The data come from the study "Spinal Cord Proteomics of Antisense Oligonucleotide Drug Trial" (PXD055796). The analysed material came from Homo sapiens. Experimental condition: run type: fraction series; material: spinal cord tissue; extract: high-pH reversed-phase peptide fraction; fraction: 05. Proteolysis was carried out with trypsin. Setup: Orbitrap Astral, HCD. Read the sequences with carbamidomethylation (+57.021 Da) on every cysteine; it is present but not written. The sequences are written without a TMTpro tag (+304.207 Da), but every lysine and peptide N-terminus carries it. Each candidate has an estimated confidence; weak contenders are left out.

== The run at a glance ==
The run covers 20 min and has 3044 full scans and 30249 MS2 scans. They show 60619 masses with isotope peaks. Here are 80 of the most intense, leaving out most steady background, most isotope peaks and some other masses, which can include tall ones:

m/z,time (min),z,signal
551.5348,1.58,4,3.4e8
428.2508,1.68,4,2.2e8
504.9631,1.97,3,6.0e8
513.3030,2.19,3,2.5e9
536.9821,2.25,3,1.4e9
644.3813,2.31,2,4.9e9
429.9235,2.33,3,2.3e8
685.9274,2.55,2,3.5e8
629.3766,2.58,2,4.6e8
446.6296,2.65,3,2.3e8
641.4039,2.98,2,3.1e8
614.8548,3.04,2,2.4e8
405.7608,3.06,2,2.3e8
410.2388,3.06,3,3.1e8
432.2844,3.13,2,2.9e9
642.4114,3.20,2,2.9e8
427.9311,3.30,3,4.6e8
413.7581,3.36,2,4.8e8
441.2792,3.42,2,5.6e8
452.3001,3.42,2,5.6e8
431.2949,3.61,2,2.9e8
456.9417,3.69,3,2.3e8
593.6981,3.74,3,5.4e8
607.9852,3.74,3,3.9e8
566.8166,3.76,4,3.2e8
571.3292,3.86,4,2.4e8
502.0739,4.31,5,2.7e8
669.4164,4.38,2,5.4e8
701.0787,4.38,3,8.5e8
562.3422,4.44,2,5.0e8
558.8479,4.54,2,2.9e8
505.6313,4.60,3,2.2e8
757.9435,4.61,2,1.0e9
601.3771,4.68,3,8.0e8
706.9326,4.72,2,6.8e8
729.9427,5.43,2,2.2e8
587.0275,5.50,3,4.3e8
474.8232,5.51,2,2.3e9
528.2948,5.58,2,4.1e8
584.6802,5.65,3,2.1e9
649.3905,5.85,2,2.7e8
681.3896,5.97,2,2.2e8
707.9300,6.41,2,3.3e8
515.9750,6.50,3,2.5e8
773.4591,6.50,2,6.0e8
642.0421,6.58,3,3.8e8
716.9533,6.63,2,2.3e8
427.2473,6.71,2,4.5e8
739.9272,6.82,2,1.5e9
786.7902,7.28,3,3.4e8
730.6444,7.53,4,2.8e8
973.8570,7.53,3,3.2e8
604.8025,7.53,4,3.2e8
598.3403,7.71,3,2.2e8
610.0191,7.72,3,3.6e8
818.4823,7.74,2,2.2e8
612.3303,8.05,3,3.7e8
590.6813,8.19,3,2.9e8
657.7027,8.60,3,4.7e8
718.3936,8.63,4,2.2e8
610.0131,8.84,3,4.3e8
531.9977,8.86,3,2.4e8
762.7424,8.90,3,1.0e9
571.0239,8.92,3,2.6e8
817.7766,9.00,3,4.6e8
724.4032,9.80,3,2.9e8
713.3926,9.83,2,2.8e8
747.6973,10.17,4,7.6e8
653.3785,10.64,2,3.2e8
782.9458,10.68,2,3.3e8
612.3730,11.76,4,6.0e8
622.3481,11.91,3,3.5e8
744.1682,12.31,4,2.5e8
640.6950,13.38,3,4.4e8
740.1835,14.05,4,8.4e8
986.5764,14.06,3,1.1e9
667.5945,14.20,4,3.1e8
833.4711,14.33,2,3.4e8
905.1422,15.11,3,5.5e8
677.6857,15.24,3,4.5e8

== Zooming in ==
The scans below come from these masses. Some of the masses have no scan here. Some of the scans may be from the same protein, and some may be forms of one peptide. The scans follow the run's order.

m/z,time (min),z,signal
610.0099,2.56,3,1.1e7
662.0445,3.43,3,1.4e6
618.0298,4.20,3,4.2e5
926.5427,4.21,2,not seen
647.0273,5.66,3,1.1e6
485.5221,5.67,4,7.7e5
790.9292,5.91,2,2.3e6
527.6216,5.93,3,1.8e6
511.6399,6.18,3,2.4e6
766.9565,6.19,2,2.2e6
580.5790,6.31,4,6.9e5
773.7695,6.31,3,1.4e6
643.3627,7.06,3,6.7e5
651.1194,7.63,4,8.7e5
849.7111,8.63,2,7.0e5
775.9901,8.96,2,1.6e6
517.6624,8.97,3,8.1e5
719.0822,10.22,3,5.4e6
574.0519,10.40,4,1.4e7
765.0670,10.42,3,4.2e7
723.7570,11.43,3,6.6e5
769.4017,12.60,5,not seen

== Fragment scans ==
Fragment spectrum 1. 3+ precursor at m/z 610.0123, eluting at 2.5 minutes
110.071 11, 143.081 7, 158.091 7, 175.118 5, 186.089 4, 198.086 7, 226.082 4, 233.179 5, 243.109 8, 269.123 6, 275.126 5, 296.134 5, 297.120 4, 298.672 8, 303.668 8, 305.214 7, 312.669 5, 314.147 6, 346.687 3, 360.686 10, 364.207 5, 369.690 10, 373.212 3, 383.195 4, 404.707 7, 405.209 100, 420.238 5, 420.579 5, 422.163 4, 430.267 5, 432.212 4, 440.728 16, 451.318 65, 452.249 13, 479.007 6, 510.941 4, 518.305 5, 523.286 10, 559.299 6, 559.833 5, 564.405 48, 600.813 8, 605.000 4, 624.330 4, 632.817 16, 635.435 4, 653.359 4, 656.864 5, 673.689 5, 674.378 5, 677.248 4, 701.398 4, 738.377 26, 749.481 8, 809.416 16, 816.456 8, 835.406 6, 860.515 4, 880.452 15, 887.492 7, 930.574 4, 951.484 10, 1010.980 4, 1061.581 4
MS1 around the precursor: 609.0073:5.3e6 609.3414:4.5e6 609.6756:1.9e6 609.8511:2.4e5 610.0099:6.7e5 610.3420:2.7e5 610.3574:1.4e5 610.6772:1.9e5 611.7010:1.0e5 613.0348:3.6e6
Peak labels: y1 +K at 451.318, y2 +I at 564.405, y3 +A at 635.435, y4 +N at 749.481, b1 +M(+15.99) at 452.249, b2 +A at 523.286, b3 +T at 624.330, b4 +N at 738.377, b5 +A at 809.416, b6 +A at 880.452, b7 +A at 951.484, y5-NH3 at 860.515, b4-CH4SO at 674.378, b6-CH4SO at 816.456, b7-CH4SO at 887.492, internal AQN at 314.147, whole tag at 305.214
Proposed sequence: M(+15.99)ATNAAAQNAIK (0.99)
From: Talin-1 (TLN1, Q9Y490)

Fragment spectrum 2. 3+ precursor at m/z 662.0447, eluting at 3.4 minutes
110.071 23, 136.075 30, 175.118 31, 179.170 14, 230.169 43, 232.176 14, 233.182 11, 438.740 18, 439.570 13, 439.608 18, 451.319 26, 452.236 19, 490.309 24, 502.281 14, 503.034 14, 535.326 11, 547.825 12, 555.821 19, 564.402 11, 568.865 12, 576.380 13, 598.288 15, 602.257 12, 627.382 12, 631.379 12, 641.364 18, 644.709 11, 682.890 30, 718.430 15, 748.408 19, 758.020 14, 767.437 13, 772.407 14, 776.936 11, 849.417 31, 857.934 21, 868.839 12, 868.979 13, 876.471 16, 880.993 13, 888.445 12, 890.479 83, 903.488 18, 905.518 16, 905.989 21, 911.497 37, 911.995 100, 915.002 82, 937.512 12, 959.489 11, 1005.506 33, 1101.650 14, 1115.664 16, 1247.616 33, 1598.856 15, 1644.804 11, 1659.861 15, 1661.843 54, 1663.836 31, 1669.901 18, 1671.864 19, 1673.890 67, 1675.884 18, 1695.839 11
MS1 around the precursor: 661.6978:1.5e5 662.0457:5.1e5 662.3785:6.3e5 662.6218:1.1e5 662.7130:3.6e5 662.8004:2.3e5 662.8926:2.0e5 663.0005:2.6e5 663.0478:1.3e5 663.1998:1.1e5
Peak labels: y1 +R at 175.118, y6 at 748.408, y8 +AA at 890.479, y9 +D at 1005.506, y11 +NQ at 1247.616, b3++ +KNQ at 490.309, b4++ +D at 547.825, b7++ +AAQ at 682.890, b11++ at 905.518
Proposed sequence: KNQDAAQQFLGR (0.99)
From: Spectrin beta chain, non-erythrocytic 2 (SPTBN2, O15020)

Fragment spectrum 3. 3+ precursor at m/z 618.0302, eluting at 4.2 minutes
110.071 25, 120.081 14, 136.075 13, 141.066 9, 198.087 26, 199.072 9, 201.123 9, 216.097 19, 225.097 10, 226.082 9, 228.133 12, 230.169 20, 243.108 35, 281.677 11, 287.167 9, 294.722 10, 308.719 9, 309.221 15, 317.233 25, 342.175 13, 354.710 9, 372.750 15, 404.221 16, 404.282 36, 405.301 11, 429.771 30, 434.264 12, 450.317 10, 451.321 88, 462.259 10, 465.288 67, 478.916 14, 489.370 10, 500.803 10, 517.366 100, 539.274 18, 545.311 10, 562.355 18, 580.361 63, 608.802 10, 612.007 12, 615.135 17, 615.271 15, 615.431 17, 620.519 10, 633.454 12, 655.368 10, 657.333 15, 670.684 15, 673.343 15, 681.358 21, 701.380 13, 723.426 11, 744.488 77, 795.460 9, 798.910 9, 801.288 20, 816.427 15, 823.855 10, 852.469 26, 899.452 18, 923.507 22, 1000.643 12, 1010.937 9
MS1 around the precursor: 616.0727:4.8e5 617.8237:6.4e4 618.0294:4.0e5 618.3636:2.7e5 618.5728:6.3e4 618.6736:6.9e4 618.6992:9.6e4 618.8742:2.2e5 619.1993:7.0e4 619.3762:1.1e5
Peak labels: y1 +K at 451.321, y2 +E at 580.361, y3++ +Q at 354.710, y4 +S at 795.460, y5 +G at 852.469, y6 +A at 923.507, y6++ at 462.259, b1 +V at 404.282, b2 +L at 517.366, b4 +VQ at 744.488, y2-H2O at 562.355, y2-H2O++ at 281.677, a2 at 489.370, internal AGS-H2O at 198.087, internal AGS at 216.097, internal VQN at 342.175
Proposed sequence: VLVQNAAGSQEK (0.99)
From: Talin-1 (TLN1, Q9Y490)

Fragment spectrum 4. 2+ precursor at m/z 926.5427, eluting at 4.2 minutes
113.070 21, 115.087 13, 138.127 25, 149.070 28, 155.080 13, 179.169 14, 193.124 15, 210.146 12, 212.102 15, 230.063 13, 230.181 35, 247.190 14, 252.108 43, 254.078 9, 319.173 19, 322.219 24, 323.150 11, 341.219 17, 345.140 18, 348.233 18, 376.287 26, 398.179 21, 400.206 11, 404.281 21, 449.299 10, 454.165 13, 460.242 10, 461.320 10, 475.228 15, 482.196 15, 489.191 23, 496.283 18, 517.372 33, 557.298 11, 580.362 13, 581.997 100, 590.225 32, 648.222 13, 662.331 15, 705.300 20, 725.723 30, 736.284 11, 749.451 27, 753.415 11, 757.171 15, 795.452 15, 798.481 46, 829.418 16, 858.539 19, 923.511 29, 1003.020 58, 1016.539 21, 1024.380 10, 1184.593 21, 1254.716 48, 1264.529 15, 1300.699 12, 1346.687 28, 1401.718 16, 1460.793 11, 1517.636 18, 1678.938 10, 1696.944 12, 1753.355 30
Same neutral mass as scan 3, in a different charge state and at about the same time. Recurring here: scan 3's b1, b2, y2, y4 and y6.
Peak labels: y2 +EK at 580.362, y4 +SQ at 795.452, y6 +AG at 923.511, b1 +V at 404.281, b2 +L at 517.372, b5 +VQN at 858.539, b10-H2O at 1254.716, a1 at 376.287
Proposed sequence: VLVQNAAGSQEK (0.98)
From: Talin-1 (TLN1, Q9Y490)

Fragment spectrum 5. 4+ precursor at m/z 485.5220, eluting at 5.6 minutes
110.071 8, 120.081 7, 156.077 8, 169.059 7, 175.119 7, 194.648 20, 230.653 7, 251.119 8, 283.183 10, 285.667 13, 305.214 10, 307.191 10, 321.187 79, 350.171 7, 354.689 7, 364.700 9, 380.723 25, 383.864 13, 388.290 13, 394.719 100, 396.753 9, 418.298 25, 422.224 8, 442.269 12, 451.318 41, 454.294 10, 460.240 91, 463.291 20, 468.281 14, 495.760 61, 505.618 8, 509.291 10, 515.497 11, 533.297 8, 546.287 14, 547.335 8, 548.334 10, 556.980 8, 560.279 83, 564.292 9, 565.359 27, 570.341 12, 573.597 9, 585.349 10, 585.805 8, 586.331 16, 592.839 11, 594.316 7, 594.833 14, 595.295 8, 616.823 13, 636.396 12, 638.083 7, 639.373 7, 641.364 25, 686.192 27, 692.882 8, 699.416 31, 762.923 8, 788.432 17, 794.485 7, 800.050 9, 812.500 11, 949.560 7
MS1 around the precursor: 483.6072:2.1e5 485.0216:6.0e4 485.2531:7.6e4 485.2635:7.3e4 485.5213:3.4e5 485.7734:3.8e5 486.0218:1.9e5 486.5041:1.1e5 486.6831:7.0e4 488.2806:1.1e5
Peak labels: y1 +K at 451.318, y2 +N at 565.359, y2++ at 283.183, y3 +A at 636.396, y6 +ELA at 949.560, b1 +H at 442.269, b2++ +Q at 285.667, b3 +A at 641.364, b3++ at 321.187, b4 +F at 788.432, b4++ at 394.719, b5++ +M at 460.240, b6++ +A at 495.760, b7++ +E at 560.279, b8++ +L at 616.823, y2-NH3 at 548.334, immonium H at 110.071, immonium F at 120.081, whole tag at 305.214
Proposed sequence: HQAFMAELAANK (0.99)
From: Spectrin beta chain, non-erythrocytic 2 (SPTBN2, O15020)

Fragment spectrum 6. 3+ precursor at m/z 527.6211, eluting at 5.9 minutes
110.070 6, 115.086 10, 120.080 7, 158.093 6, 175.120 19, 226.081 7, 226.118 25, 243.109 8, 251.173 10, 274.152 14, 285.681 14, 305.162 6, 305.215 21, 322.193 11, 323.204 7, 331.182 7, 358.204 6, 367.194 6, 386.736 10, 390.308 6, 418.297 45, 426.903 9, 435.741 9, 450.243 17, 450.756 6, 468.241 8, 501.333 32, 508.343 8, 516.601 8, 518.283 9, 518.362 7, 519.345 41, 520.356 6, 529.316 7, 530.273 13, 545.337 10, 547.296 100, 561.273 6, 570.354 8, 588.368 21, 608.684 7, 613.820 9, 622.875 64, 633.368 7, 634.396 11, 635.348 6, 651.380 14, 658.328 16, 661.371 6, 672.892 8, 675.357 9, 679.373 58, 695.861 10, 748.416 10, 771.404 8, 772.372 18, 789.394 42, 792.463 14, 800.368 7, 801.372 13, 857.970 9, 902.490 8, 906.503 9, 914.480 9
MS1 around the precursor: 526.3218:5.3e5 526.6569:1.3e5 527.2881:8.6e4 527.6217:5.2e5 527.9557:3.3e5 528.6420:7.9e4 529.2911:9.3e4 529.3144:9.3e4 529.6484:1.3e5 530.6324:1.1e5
Peak labels: y1 +R at 175.120, y2 +F at 322.193, y3 +Q at 450.243, y4 +P at 547.296, y4++ at 274.152, y5 +Q at 675.357, y6 +N at 789.394, y7 +I at 902.490, b1 +L at 418.297, b2 +T at 519.345, b3 +C at 679.373, b4 +I at 792.463, b5 +N at 906.503, y1-NH3 at 158.093, y2-NH3 at 305.162, y4-NH3 at 530.273, y5-NH3 at 658.328, y6-NH3 at 772.372, b2-H2O at 501.333, b3-H2O at 661.371, a1 at 390.308, a3 at 651.380, internal QP at 226.118, internal NQ at 243.109, immonium F at 120.080, whole tag at 305.215
Proposed sequence: LTCINQPQFR (0.99)
From: Elongation factor 1-gamma (EEF1G, P26641)

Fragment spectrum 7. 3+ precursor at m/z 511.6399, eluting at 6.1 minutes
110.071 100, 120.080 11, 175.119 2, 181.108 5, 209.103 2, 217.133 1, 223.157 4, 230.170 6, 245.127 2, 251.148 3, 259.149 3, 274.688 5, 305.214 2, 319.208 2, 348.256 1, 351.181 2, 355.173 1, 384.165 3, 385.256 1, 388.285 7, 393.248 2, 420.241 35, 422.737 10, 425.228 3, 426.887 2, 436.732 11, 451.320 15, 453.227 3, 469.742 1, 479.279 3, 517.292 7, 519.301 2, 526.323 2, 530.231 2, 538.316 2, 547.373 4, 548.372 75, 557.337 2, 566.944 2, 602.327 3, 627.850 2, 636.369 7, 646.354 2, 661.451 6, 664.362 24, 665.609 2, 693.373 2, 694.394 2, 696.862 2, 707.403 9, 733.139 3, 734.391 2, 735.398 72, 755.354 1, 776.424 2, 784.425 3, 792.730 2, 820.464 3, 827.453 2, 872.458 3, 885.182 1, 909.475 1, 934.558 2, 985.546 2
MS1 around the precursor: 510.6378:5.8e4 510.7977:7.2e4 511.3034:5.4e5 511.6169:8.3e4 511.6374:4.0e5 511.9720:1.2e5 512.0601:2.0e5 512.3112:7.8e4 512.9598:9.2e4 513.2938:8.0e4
Peak labels: y1 +K at 451.320, y2 +P at 548.372, y2++ at 274.688, y3 +L at 661.451, y7++ at 557.337, b1 +D at 420.241, b2 +P at 517.292, b3 +F at 664.362, b4 +A at 735.398, b5 +H at 872.458, b5++ at 436.732, b6 +L at 985.546, b3-H2O at 646.354, a3 at 636.369, a4 at 707.403, internal AH-CO at 181.108, internal AH at 209.103, internal PF-CO at 217.133, internal PF at 245.127, internal HL at 251.148, internal PFAH at 453.227, immonium H at 110.071, immonium F at 120.080, whole tag at 305.214
Proposed sequence: DPFAHLPK (0.99)
From: Elongation factor 1-gamma (EEF1G, P26641)

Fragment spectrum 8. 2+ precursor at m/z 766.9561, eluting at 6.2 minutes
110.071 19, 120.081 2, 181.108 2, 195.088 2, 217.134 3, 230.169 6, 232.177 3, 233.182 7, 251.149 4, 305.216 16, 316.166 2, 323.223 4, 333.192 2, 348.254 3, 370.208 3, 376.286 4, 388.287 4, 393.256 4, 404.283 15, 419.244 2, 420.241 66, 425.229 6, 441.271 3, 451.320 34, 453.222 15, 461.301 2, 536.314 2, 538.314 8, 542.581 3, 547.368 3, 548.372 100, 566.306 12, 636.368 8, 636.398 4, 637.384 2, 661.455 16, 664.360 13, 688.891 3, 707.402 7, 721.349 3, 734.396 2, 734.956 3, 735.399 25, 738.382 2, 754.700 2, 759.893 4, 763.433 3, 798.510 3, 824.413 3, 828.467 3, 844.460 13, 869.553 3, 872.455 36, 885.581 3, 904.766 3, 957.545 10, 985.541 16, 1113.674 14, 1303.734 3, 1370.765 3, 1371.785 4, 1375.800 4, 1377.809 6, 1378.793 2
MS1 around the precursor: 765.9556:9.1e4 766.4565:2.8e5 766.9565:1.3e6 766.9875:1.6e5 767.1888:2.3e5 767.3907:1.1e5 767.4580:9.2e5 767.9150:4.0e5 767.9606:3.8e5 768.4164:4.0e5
Same neutral mass as scan 7, in a different charge state and at about the same time. The peaks in common include that scan's b1, b3, b4, b5, b6, y1, y2 and y3.
Peak labels: y1 +K at 451.320, y2 +P at 548.372, y3 +L at 661.455, y4 +H at 798.510, y5 +A at 869.553, y7 +PF at 1113.674, b1 +D at 420.241, b3 +PF at 664.360, b4 +A at 735.399, b5 +H at 872.455, b6 +L at 985.541, a3 at 636.368, a4 at 707.402, a5 at 844.460, a6 at 957.545, internal HL at 251.149, internal PFA at 316.166, internal PFAH at 453.222, internal PFAHL at 566.306, immonium H at 110.071, immonium F at 120.081, whole tag at 305.216
Proposed sequence: DPFAHLPK (0.99)
From: Elongation factor 1-gamma (EEF1G, P26641)

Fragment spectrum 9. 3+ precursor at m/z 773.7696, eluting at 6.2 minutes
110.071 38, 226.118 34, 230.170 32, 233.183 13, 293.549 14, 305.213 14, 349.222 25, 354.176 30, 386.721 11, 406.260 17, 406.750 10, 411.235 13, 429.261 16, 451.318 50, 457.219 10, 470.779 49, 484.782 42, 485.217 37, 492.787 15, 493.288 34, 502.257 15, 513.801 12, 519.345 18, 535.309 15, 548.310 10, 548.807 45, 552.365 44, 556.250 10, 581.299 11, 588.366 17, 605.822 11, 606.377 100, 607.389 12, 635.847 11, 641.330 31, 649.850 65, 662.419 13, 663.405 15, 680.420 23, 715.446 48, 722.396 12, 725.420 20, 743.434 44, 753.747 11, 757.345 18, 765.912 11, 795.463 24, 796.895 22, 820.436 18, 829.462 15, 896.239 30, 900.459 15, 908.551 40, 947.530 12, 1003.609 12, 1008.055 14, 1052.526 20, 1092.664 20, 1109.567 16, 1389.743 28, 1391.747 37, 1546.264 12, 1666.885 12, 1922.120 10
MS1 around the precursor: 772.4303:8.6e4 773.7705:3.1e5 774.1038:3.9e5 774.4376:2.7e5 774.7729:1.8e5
Peak labels: y1 +K at 451.318, y2 +T at 552.365, y3 +Q at 680.420, y4 +D at 795.463, y5 +L at 908.551, y7 +AL at 1092.664, b1 +T at 406.260, b2 +L at 519.345, b3 +S at 606.377, b4 +H at 743.434, b6++ +PQ at 484.782, b7++ +Q at 548.807, b9++ +MA at 649.850, b12++ +LLD at 820.436, y3-H2O at 662.419, y3-NH3 at 663.405, y6-H2O at 1003.609, b3-H2O at 588.366, b4-H2O at 725.420, b8-NH3++ at 605.822, b9-NH3++ at 641.330, a4 at 715.446, internal PQ at 226.118, internal PQQ at 354.176, internal PQQM at 485.217, internal PQQMA at 556.250, immonium H at 110.071, whole tag at 305.213
Proposed sequence: TLSHPQQMALLDQTK (0.99)
From: Talin-1 (TLN1, Q9Y490)

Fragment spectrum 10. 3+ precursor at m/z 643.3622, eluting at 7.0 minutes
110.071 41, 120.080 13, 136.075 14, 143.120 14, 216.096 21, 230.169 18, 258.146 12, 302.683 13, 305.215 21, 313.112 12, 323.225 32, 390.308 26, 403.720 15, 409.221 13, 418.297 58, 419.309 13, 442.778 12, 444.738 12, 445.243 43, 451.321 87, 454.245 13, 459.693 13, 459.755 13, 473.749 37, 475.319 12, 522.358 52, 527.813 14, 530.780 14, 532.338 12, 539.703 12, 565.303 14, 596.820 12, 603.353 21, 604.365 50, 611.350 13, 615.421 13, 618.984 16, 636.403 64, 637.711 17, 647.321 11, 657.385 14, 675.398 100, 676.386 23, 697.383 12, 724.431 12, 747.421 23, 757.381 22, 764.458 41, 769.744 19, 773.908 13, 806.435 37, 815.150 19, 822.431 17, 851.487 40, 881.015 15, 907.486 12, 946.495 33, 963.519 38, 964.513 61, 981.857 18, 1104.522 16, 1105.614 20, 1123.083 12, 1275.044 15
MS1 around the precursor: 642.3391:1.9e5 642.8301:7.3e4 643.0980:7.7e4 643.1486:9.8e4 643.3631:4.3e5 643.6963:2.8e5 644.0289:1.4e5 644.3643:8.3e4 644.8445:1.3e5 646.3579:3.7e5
Peak labels: y1 +K at 451.321, y2 +A at 522.358, y3 +N at 636.403, y4 +Q at 764.458, y5 +S at 851.487, b1 +L at 418.297, b2 +G at 475.319, b3 +E at 604.365, b4 +A at 675.398, b5 +M at 806.435, b6 +T at 907.486, b7 +G at 964.513, y4-NH3 at 747.421, y8-NH3 at 1105.614, b4-H2O at 657.385, b7-H2O at 946.495, a1 at 390.308, internal SQ at 216.096, internal GIS at 258.146, whole tag at 305.215
Proposed sequence: LGEAMTGISQNAK (0.99)
From: Talin-1 (TLN1, Q9Y490)

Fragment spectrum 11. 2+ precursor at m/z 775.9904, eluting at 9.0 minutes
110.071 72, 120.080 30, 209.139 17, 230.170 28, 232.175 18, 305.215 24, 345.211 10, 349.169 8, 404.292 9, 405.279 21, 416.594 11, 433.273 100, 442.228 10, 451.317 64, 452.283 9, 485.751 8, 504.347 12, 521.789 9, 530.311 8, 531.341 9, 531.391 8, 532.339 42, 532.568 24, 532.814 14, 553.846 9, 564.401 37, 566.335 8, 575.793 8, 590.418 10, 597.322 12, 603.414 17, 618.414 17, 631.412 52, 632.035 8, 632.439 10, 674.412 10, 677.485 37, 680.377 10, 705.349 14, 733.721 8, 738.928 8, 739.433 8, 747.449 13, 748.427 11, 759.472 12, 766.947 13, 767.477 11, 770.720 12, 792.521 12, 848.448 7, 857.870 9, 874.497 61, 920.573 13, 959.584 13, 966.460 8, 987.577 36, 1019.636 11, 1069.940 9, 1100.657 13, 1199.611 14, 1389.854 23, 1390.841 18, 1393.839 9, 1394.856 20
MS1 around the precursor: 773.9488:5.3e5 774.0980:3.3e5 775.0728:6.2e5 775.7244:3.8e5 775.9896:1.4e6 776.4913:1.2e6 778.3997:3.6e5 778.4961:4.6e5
Peak labels: y1 +K at 451.317, y2 +L at 564.401, y3 +L at 677.485, y4 +D at 792.521, y5 +Q at 920.573, y6 +V at 1019.636, b1 +Q at 433.273, b2 +V at 532.339, b3 +V at 631.412, b4 +Q at 759.472, b5 +D at 874.497, b6 +L at 987.577, b7 +L at 1100.657, y5-NH3++ at 452.283, a1 at 405.279, a2 at 504.347, a3 at 603.414, a6 at 959.584, precursor-NH3++ at 767.477, internal VVQD at 442.228, whole tag at 305.215
Proposed sequence: QVVQDLLK (0.99)
From: Oxysterol-binding protein-related protein 1 (OSBPL1A, Q9BXW6)

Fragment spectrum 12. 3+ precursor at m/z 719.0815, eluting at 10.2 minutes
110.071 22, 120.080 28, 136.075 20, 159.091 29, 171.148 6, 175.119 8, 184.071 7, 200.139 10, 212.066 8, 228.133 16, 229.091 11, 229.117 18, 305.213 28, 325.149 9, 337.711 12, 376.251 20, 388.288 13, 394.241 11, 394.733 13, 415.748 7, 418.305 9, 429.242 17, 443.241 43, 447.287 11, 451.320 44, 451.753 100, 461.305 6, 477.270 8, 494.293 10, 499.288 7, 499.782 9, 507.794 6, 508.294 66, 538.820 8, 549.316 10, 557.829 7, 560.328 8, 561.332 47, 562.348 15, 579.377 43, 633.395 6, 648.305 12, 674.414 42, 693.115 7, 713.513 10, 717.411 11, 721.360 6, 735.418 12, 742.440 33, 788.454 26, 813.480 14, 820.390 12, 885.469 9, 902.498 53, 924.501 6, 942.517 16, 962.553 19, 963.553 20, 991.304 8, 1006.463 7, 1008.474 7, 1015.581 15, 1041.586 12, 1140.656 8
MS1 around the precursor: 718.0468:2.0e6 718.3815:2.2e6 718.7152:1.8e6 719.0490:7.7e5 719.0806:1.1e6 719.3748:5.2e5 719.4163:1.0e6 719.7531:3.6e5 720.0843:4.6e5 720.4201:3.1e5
Peak labels: y1 +K at 451.320, y2 +Q at 579.377, y3 +Y at 742.440, y4 +A at 813.480, y5 +E at 942.517, y6 +V at 1041.586, y7 +V at 1140.656, b1 +A at 376.251, b2 +A at 447.287, b3 +N at 561.332, b4 +L at 674.414, b5 +N at 788.454, b6 +N at 902.498, b7 +L at 1015.581, y2-NH3 at 562.348, y5-H2O at 924.501, b6-NH3 at 885.469, immonium Y at 136.075, whole tag at 305.213
Proposed sequence: AANLNNLVVEAYQK (0.99)
From: Integrin beta-8 (ITGB8, P26012)

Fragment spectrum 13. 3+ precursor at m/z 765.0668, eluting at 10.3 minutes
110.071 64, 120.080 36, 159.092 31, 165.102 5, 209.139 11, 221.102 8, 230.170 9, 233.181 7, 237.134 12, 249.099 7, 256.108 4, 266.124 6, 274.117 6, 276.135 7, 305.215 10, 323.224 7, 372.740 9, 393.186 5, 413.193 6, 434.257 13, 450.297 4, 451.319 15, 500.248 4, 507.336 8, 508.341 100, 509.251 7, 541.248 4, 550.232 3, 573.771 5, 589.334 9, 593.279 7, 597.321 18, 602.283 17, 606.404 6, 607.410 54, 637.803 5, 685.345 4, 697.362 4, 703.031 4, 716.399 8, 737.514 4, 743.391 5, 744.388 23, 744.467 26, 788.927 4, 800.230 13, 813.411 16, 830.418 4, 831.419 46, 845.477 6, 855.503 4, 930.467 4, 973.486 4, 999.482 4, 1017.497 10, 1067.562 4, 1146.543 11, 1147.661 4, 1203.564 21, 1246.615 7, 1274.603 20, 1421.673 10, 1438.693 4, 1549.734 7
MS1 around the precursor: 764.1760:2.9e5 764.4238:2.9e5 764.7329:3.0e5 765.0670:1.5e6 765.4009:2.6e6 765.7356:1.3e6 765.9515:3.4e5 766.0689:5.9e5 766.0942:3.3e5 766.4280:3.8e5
Peak labels: y1 +K at 451.319, y2 +G at 508.341, y3 +V at 607.410, y4 +H at 744.467, y4++ at 372.740, y8 at 1147.661, y13++ at 930.467, b1 +E at 434.257, b2 +Y at 597.321, b3 +F at 744.388, b4 +S at 831.419, b5 +W at 1017.497, b6 +E at 1146.543, b7 +G at 1203.564, b8 +A at 1274.603, b9 +F at 1421.673, b10 +Q at 1549.734, y5-NH3 at 855.503, b4-H2O at 813.411, b5-H2O at 999.482, a3 at 716.399, a8 at 1246.615, internal HV-CO at 209.139, internal HV at 237.134, internal SW-H2O at 256.108, internal QH at 266.124, internal SW at 274.117, internal FQ at 276.135, internal FQH at 413.193, internal FSWE at 550.232, immonium H at 110.071, immonium F at 120.080, immonium W at 159.092, whole tag at 305.215
Proposed sequence: EYFSWEGAFQHVGK (0.99)
From: Elongation factor 1-gamma (EEF1G, P26641)

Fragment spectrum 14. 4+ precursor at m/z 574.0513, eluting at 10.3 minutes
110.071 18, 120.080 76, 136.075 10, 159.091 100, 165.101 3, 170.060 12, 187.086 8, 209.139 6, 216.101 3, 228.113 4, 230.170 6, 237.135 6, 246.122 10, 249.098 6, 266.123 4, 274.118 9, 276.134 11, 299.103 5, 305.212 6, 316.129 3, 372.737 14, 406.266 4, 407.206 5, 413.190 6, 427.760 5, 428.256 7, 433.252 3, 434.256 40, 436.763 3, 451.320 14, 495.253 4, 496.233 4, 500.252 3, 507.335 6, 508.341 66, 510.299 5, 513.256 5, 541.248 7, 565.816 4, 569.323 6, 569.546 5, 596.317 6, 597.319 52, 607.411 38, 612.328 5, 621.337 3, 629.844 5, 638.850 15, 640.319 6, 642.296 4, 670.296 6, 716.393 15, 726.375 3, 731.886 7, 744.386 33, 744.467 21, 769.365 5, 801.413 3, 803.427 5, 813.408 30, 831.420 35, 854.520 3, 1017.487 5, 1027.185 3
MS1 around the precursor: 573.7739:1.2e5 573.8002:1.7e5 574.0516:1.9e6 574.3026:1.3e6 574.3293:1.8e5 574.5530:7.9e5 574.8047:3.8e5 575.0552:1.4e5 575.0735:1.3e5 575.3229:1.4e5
Same neutral mass as scan 13, in a different charge state and at about the same time. Recurring here: that scan's b2, b3, b4, y1, y2, y3, y4 and y4++.
Peak labels: y1 +K at 451.320, y2 +G at 508.341, y3 +V at 607.411, y4 +H at 744.467, y4++ at 372.737, y5++ +Q at 436.763, y6++ +F at 510.299, y9++ +EGA at 638.850, y10++ +W at 731.886, b1 +E at 434.256, b2 +Y at 597.319, b3 +F at 744.386, b4 +S at 831.420, y5-NH3++ at 428.256, y8-NH3++ at 565.816, y9-H2O++ at 629.844, b3-H2O at 726.375, b4-H2O at 813.408, a1 at 406.266, a2 at 569.323, a3 at 716.393, a4 at 803.427, precursor-H2O++++ at 569.546, internal HV-CO at 209.139, internal HV at 237.135, internal SW-CO at 246.122, internal QH at 266.123, internal SW at 274.118, internal FQ at 276.134, internal WE at 316.129, internal FQH at 413.190, immonium H at 110.071, immonium F at 120.080, immonium Y at 136.075, immonium W at 159.091, whole tag at 305.212
Proposed sequence: EYFSWEGAFQHVGK (0.99)
From: Elongation factor 1-gamma (EEF1G, P26641)

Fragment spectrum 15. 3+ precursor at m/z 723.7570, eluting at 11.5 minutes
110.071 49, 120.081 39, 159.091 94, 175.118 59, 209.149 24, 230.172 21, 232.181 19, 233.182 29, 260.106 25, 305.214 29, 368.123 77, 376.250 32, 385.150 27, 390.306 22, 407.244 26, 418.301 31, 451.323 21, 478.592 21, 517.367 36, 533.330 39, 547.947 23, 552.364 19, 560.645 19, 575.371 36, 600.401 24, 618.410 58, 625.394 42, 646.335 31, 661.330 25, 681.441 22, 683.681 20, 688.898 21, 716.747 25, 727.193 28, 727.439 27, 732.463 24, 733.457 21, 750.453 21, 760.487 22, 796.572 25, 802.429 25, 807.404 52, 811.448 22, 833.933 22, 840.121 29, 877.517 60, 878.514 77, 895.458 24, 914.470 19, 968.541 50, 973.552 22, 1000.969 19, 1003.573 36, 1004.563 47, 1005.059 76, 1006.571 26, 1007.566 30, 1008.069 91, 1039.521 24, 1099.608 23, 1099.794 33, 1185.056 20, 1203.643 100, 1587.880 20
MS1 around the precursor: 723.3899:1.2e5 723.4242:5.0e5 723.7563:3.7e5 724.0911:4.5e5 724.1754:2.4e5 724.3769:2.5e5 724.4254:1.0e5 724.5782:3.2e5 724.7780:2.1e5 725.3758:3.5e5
Peak labels: y1 +R at 175.118, y6 at 807.404, y10 at 1203.643, b2 +DL at 533.330, b5++ +KPS at 575.371, b7++ +VL at 681.441, immonium F at 120.081, whole tag at 305.214
Proposed sequence: DLKPSVLFQELDR as its M+1 isotope (0.50)
From: Ubiquitin-protein ligase E3B (UBE3B, Q7Z3V4), if the peptide is right

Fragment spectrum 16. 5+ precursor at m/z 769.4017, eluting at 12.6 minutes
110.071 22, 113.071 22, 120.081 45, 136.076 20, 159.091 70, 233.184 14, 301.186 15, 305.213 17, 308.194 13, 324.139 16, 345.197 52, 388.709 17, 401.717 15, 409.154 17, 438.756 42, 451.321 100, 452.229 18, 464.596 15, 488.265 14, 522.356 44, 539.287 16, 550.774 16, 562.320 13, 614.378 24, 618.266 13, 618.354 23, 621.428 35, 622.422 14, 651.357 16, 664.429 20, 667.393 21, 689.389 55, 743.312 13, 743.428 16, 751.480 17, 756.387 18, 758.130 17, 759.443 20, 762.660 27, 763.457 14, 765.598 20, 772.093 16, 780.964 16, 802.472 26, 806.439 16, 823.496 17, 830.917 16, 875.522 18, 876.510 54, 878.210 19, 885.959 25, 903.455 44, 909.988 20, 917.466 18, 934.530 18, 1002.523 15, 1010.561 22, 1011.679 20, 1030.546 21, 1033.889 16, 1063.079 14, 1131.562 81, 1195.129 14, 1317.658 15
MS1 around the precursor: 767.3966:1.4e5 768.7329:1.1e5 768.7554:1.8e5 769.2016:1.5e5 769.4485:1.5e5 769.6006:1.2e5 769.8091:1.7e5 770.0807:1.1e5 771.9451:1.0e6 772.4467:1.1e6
Peak labels: y1 +K at 451.321, y2 +A at 522.356, y3 +V at 621.428, b3 +ANQ at 618.354, b4 +A at 689.389, b5 +I at 802.472, precursor-NH3^5 at 765.598, whole tag at 305.213
Proposed sequence: ANQAIQM(+15.99)ACQSLGEPGCTQAQVLSAATIVAK as its M+2 isotope (0.35); else ANQAIQM(+15.99)ACQSLGEPGCTQAQ(+0.98)VLSAATIVAK as its M+1 isotope (0.10); else ANQAIQM(+15.99)ACQSLGEPGCTQ(+0.98)AQVLSAATIVAK as its M+1 isotope (0.05)
From: Talin-1 (TLN1, Q9Y490), if the peptide is right

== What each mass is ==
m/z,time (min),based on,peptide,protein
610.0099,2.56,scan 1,M(+15.99)ATNAAAQNAIK,TLN1
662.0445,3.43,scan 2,KNQDAAQQFLGR,SPTBN2
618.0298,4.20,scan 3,VLVQNAAGSQEK,TLN1
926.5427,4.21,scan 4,VLVQNAAGSQEK,TLN1
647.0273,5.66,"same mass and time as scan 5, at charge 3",HQAFMAELAANK,SPTBN2
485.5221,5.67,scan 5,HQAFMAELAANK,SPTBN2
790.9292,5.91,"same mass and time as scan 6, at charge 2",LTCINQPQFR,EEF1G
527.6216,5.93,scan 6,LTCINQPQFR,EEF1G
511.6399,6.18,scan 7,DPFAHLPK,EEF1G
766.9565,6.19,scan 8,DPFAHLPK,EEF1G
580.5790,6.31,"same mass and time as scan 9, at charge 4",TLSHPQQMALLDQTK,TLN1
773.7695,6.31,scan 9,TLSHPQQMALLDQTK,TLN1
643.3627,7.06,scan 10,LGEAMTGISQNAK,TLN1
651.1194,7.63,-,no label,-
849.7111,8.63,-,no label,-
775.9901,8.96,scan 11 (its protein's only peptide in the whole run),QVVQDLLK,OSBPL1A (rests on one peptide)
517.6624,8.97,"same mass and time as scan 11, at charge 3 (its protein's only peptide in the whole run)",QVVQDLLK,OSBPL1A (rests on one peptide)
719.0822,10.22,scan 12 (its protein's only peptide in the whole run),AANLNNLVVEAYQK,ITGB8 (rests on one peptide)
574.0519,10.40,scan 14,EYFSWEGAFQHVGK,EEF1G
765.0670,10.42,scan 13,EYFSWEGAFQHVGK,EEF1G
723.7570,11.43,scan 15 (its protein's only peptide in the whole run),DLKPSVLFQELDR as its M+1 isotope (uncertain),"UBE3B, if the peptide is right (rests on one peptide)"
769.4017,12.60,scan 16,ANQAIQM(+15.99)ACQSLGEPGCTQAQVLSAATIVAK as its M+2 isotope (only a guess),"TLN1, if the peptide is right"

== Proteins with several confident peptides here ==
- Scans 1, 3, 4, 9 and 10: 4 peptides of Talin-1 (TLN1, Q9Y490). These scans cover residues 899-910, 1403-1415, 1752-1766 and 2032-2043 of its 2541 residues. Scan 16 may belong here too.
- Scans 2 and 5: 2 peptides of Spectrin beta chain, non-erythrocytic 2 (SPTBN2, O15020). These scans cover residues 1262-1273 and 1319-1330 of its 2390 residues.
- Scans 6, 7, 8, 13 and 14: 3 peptides of Elongation factor 1-gamma (EEF1G, P26641). These scans cover residues 192-201, 278-285 and 415-428 of its 437 residues.